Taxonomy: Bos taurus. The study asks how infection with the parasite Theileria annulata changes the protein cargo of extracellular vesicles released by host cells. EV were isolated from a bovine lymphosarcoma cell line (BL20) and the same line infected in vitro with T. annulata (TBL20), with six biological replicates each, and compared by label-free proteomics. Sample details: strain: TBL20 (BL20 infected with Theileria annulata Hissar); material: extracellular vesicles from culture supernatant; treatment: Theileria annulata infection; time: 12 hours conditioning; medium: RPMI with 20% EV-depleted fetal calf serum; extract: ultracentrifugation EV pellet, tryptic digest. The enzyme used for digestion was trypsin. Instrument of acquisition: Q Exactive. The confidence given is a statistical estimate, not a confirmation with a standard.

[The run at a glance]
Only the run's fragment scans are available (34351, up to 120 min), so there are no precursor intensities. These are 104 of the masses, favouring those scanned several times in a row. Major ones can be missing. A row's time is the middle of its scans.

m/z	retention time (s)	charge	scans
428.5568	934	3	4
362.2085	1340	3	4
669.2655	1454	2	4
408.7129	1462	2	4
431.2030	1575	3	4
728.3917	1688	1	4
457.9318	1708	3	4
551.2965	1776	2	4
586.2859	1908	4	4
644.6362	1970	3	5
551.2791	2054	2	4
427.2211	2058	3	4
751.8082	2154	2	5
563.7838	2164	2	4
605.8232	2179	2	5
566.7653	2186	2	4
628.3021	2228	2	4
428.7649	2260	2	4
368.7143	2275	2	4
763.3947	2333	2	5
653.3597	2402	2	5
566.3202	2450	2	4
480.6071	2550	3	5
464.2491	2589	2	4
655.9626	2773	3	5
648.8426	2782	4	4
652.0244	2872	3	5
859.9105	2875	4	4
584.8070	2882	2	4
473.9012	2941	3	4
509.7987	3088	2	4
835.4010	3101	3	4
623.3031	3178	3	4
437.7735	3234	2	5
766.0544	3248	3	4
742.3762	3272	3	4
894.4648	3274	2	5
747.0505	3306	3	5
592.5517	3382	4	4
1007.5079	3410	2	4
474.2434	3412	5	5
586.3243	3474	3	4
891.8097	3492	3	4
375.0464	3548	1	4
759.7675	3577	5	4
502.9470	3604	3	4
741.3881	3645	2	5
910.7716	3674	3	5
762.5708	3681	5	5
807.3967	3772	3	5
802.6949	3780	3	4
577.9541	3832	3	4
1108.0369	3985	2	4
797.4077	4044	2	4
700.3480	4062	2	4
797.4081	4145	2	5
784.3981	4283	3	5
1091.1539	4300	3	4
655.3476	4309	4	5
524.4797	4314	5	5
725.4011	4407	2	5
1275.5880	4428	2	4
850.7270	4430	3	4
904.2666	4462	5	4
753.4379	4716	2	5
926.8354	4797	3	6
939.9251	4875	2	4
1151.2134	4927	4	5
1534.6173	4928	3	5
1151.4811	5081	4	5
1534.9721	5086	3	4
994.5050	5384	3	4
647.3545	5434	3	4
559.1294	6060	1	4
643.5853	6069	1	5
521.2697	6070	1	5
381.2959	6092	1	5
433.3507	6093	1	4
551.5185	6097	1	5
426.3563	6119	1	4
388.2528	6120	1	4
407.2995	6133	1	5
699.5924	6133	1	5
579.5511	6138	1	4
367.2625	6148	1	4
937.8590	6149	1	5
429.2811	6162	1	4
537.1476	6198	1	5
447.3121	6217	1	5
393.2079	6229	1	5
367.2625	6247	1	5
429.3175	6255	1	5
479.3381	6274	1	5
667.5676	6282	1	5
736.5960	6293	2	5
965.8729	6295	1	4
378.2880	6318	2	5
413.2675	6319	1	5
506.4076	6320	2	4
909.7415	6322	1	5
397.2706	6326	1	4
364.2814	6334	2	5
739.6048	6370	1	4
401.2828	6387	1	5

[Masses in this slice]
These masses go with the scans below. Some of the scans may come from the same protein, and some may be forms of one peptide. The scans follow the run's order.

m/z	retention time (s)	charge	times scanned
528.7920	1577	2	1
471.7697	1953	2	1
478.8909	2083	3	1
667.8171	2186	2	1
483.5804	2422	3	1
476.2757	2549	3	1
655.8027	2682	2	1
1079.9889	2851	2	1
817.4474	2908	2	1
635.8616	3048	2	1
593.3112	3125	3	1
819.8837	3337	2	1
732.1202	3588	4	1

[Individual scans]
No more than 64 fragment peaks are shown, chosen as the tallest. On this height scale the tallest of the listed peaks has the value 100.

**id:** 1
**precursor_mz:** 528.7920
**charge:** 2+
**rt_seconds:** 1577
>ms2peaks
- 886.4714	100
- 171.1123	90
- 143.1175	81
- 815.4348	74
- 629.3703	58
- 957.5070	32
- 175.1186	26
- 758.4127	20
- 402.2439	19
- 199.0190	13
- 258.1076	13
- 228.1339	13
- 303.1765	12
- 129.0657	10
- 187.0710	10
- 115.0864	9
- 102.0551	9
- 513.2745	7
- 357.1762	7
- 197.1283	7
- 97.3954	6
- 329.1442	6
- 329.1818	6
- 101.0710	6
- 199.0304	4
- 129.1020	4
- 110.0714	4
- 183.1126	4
Sequence: VAAGEVQVQR
Match probability: 99%
Fragment ions: {"y8": 886.47, "b2": 171.11, "a2": 143.12, "y7": 815.43, "y5": 629.37, "y9": 957.51, "y1": 175.12, "y6": 758.41, "y3": 402.24, "AGE internal": 258.11, "VQ internal": 228.13, "y2": 303.18, "AG internal": 129.07, "GE internal": 187.07, "E immonium": 102.06, "y4-NH3": 513.27, "EVQ internal": 357.18, "AAGE internal": 329.14, "Q immonium": 101.07}

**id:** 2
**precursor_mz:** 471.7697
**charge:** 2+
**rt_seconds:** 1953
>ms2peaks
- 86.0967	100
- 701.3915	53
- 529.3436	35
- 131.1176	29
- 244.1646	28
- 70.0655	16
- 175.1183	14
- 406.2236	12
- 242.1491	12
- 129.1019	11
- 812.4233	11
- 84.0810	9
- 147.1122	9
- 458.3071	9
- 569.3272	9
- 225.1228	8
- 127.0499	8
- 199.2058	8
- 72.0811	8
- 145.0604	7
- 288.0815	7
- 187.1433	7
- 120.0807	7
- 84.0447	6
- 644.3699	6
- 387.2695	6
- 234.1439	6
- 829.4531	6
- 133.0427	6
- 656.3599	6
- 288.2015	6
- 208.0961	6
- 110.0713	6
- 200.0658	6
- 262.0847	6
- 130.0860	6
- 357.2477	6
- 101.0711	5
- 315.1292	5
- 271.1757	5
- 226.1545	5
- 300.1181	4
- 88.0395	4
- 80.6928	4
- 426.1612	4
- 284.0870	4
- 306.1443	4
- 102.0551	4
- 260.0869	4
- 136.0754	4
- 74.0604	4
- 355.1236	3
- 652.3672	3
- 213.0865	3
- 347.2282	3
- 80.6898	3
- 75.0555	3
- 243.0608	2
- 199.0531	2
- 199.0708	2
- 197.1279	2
Sequence: LQGDAAVLR
Match probability: 99%
Fragment ions: {"L/I immonium": 86.10, "y7": 701.39, "y5": 529.34, "y1": 175.12, "y8-H2O++": 406.22, "b2": 242.15, "y8-NH3": 812.42, "y4": 458.31, "b2-NH3": 225.12, "V immonium": 72.08, "Q-NH3 immonium": 84.04, "y6": 644.37, "y3": 387.27, "y8": 829.45, "y2": 288.20, "Q immonium": 101.07, "GDAA internal": 315.13, "a3": 271.18, "D immonium": 88.04}

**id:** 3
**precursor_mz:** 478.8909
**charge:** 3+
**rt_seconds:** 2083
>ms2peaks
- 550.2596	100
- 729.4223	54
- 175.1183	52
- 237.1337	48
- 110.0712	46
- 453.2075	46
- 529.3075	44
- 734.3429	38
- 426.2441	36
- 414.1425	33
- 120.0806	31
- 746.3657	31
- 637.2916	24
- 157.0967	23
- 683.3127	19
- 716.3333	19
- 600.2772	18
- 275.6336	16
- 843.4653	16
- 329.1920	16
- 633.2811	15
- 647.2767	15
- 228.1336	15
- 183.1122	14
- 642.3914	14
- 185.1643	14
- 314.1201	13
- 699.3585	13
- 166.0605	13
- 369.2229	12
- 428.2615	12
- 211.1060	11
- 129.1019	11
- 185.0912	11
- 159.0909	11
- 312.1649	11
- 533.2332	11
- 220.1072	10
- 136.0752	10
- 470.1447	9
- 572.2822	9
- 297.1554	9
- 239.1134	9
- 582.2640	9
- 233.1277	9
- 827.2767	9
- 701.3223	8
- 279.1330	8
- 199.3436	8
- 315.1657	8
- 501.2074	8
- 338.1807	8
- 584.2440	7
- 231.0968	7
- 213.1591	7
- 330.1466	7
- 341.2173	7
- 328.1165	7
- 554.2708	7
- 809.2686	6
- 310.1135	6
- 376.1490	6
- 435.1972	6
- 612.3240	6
Sequence: VHTDFTPSPYDR
Match probability: 99%
Fragment ions: {"y4": 550.26, "y1": 175.12, "b2": 237.13, "H immonium": 110.07, "b4": 453.21, "y6": 734.34, "F immonium": 120.08, "y5": 637.29, "PS-CO internal": 157.10, "b6-H2O": 683.31, "y6-H2O": 716.33, "b5": 600.28, "y4++": 275.63, "PS internal": 185.09, "y4-NH3": 533.23, "Y immonium": 136.08, "a5": 572.28, "HT internal": 239.11, "b5-H2O": 582.26, "b6": 701.32, "HTDF internal": 501.21, "b3": 338.18, "PYD internal": 376.15, "b4-H2O": 435.20}

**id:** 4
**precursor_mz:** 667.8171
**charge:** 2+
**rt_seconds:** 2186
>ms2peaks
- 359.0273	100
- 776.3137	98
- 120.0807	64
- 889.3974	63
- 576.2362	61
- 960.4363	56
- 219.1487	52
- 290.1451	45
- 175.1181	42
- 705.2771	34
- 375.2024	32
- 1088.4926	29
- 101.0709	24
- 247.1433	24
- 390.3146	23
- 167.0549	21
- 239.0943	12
Sequence: FVQALAEGNDDR
Match probability: 99%
Fragment ions: {"y7": 776.31, "F immonium": 120.08, "y8": 889.40, "y5": 576.24, "y9": 960.44, "a2": 219.15, "y2": 290.15, "y1": 175.12, "y6": 705.28, "b3": 375.20, "y10": 1088.49, "Q immonium": 101.07, "b2": 247.14}

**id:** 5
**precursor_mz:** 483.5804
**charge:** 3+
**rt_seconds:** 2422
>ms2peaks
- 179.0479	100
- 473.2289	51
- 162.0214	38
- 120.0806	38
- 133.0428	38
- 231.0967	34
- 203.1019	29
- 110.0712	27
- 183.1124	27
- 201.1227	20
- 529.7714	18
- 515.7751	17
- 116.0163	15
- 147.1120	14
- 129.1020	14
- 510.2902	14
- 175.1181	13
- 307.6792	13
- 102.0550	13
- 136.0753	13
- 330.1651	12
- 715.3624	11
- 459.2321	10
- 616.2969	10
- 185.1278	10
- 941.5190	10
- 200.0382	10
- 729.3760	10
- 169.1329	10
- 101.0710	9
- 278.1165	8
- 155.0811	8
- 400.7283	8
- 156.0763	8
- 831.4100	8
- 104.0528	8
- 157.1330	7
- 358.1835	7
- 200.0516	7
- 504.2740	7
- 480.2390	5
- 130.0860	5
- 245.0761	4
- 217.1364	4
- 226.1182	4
Sequence: TEVLNHHNLLVC(cam)
Match probability: 99%
Fragment ions: {"y1": 179.05, "b8++": 473.23, "C(cam) immonium": 133.04, "b2": 231.10, "a2": 203.10, "H immonium": 110.07, "b9++": 529.77, "E immonium": 102.06, "b3": 330.17, "y2": 278.12, "b7": 831.41}

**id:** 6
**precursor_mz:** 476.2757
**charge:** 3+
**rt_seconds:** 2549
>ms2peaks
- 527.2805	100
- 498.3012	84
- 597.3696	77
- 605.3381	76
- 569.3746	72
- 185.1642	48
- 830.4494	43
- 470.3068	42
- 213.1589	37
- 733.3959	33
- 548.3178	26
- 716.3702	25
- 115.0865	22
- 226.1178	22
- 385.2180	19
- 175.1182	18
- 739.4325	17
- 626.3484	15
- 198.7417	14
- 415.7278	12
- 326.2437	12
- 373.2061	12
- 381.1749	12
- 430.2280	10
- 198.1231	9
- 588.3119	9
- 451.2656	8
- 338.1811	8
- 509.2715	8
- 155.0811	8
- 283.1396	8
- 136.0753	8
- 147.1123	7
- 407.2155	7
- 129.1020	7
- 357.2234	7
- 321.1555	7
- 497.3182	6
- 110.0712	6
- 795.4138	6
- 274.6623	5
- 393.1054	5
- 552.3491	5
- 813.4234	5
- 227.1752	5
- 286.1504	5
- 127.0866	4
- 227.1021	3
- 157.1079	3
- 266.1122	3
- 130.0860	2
Sequence: REVLVPQGPLYR
Match probability: 99%
Fragment ions: {"b4": 498.30, "b5": 597.37, "y5": 605.34, "a5": 569.37, "VL-CO internal": 185.16, "y7": 830.45, "a4": 470.31, "VL internal": 213.16, "y6": 733.40, "y4": 548.32, "y6-NH3": 716.37, "PQ internal": 226.12, "b3": 385.22, "y1": 175.12, "y7++": 415.73, "PQ-CO internal": 198.12, "y5-NH3": 588.31, "y3": 451.27, "y2": 338.18, "GP internal": 155.08, "PQG internal": 283.14, "Y immonium": 136.08, "y7-NH3++": 407.22, "a3": 357.22, "y2-NH3": 321.16, "y4++": 274.66, "y7-NH3": 813.42, "b2": 286.15, "GP-CO internal": 127.09, "y1-H2O": 157.11}

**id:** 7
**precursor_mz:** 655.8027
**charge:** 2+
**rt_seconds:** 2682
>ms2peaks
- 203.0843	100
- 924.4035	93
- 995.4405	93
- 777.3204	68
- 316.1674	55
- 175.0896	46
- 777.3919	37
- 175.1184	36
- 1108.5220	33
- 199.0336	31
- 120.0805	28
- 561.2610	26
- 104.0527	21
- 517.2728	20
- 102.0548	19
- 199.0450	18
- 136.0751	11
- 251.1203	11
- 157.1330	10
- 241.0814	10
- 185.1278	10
Sequence: MALAFSEQEER
Match probability: 99%
Fragment ions: {"b2": 203.08, "y7": 924.40, "y8": 995.44, "b3": 316.17, "a2": 175.09, "y1": 175.12, "y9": 1108.52, "F immonium": 120.08, "y4": 561.26, "M immonium": 104.05, "E immonium": 102.05, "AL-CO internal": 157.13, "AL internal": 185.13}

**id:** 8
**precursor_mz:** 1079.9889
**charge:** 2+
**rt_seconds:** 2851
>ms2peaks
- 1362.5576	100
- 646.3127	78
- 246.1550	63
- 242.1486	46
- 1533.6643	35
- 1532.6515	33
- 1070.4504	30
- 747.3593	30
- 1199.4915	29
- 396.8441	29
Sequence: LQAQDAGIYEC(cam)YTPSTDAR
Match probability: 90%
Fragment ions: {"y11": 1362.56, "y6": 646.31, "y2": 246.16, "b2": 242.15, "y13 isotope": 1533.66, "y13": 1532.65, "y9": 1070.45, "y7": 747.36, "y10": 1199.49}

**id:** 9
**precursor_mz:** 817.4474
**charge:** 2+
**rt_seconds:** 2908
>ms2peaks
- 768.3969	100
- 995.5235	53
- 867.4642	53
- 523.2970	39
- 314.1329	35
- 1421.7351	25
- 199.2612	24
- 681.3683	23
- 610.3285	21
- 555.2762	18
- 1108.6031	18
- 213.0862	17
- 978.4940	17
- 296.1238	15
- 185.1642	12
Sequence: VLPDTLQVSASPPGPR
Match probability: 99%
Fragment ions: {"y8": 768.40, "y10": 995.52, "y9": 867.46, "y5": 523.30, "PDT internal": 314.13, "y14": 1421.74, "y7": 681.37, "y6": 610.33, "PDTLQ internal": 555.28, "y11": 1108.60, "PD internal": 213.09, "y10-NH3": 978.49, "PDT-H2O internal": 296.12, "a2": 185.16}

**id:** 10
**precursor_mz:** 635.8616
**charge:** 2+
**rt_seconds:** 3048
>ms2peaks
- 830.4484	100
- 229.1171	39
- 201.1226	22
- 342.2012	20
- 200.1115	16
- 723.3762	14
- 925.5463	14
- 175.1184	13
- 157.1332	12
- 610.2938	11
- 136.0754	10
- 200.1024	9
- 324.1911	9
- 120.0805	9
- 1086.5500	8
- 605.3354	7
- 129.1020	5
Against scan 6, this peptide measures about 156.10 Da lighter. The peaks in common include that scan's y1, y5 and y7. Shifted by that mass: that scan's b3 to 229.12 (b2 here), b4 to 342.20 (b3 here).
Sequence: EVLVPQGPLYR
Match probability: 99%
Fragment ions: {"y7": 830.45, "b2": 229.12, "a2": 201.12, "b3": 342.20, "y1": 175.12, "Y immonium": 136.08, "b3-H2O": 324.19, "y5": 605.34}

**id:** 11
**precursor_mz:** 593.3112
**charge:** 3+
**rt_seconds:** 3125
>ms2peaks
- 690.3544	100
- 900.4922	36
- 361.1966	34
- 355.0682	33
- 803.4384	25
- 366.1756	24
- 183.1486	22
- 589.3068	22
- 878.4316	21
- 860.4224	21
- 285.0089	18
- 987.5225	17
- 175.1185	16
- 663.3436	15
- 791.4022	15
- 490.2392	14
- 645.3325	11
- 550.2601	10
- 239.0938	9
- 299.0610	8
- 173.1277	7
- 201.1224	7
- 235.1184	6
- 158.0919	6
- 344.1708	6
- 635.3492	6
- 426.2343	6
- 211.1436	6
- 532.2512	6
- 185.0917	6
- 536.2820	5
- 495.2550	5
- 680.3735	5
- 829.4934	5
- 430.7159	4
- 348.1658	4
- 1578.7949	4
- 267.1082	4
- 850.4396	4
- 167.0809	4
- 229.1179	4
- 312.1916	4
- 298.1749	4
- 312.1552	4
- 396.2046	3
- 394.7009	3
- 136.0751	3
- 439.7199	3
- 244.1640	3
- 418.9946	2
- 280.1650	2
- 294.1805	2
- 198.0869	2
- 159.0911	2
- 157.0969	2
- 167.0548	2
Sequence: VEHPSLQSPITVEWR
Match probability: 99%
Fragment ions: {"y5": 690.35, "y7": 900.49, "y2": 361.20, "y6": 803.44, "b3": 366.18, "PI-CO internal": 183.15, "y4": 589.31, "b8": 878.43, "b8-H2O": 860.42, "y8": 987.52, "y1": 175.12, "b6": 663.34, "b7": 791.40, "y3": 490.24, "b6-H2O": 645.33, "b5": 550.26, "a2": 201.12, "HP internal": 235.12, "y1-NH3": 158.09, "y2-NH3": 344.17, "a6": 635.35, "PSLQ internal": 426.23, "PI internal": 211.14, "b5-H2O": 532.25, "PS internal": 185.09, "b8-H2O++": 430.72, "b3-H2O": 348.17, "EH internal": 267.11, "a8": 850.44, "PS-H2O internal": 167.08, "b2": 229.12, "PIT internal": 312.19, "PSL internal": 298.17, "b7++": 396.20, "b8++": 439.72, "PSL-H2O internal": 280.17, "PIT-H2O internal": 294.18, "W immonium": 159.09, "PS-CO internal": 157.10}

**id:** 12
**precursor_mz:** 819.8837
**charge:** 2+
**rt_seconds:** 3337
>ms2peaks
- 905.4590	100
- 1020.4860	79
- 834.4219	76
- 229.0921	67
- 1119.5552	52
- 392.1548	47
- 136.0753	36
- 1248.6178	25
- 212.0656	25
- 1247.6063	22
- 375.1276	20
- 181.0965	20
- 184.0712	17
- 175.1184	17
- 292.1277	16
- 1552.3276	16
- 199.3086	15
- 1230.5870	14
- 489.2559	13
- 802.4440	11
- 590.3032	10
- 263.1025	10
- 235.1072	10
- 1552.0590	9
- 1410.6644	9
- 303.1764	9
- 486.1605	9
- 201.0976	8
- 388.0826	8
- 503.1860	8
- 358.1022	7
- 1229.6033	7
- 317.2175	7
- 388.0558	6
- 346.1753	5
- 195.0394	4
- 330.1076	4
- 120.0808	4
Sequence: NNYQVDAPFTWQR
Match probability: 99%
Fragment ions: {"y7": 905.46, "y8": 1020.49, "y6": 834.42, "b2": 229.09, "y9": 1119.56, "b3": 392.15, "Y immonium": 136.08, "y10 isotope": 1248.62, "b2-NH3": 212.07, "y10": 1247.61, "b3-NH3": 375.13, "y1": 175.12, "YQ internal": 292.13, "y10-NH3": 1230.59, "y3": 489.26, "y4": 590.30, "y11": 1410.66, "y2": 303.18, "a2": 201.10, "b4-NH3": 503.19, "y10-H2O": 1229.60, "PFT internal": 346.18, "F immonium": 120.08}

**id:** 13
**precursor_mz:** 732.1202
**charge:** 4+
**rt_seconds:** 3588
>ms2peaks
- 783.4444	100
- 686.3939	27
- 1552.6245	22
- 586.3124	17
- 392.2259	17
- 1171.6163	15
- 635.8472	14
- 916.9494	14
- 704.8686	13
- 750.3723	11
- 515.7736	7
Sequence: TEVLNHHNLLVC(cam)SVTDFYPGQINVR
Match probability: 90%
Fragment ions: {"y7": 783.44, "y6": 686.39, "b10++": 586.31, "y7++": 392.23, "b10": 1171.62, "b11++": 635.85, "b16++": 916.95, "y12++": 704.87, "b13-H2O++": 750.37}

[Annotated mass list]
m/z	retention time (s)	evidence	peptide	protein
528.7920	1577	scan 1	VAAGEVQVQR	IGSF8
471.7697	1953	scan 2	LQGDAAVLR	IGSF8
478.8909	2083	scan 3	VHTDFTPSPYDR	SASH3
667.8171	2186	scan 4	FVQALAEGNDDR	IGFALS
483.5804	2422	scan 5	TEVLNHHNLLVC(cam)	BoLA-DQB
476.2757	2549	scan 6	REVLVPQGPLYR	IGSF8
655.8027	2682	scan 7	MALAFSEQEER	SASH3
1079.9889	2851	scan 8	LQAQDAGIYEC(cam)YTPSTDAR	IGSF8
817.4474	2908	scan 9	VLPDTLQVSASPPGPR	IGSF8
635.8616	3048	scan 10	EVLVPQGPLYR	IGSF8
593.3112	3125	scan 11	VEHPSLQSPITVEWR	BoLA-DQB
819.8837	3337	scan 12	NNYQVDAPFTWQR	BoLA-DQB
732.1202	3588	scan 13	TEVLNHHNLLVC(cam)SVTDFYPGQINVR	BoLA-DQB

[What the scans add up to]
- Scans 1, 2, 6, 8, 9 and 10: 6 peptides of Immunoglobulin superfamily member 8 (IGSF8, F1MTR4). These scans cover residues 25-36, 92-110, 114-132 and 145-160 of its 610 residues.
- Scans 3 and 7: 2 peptides of SAM and SH3 domain-containing protein 3 (SASH3, A0JN71). These scans cover residues 126-136 and 180-191 of its 380 residues.
- Scans 5, 11, 12 and 13: 4 peptides of MHC class II (BoLA-DQB, Q30266). These scans cover residues 113-125, 138-162 and 207-221 of its 261 residues.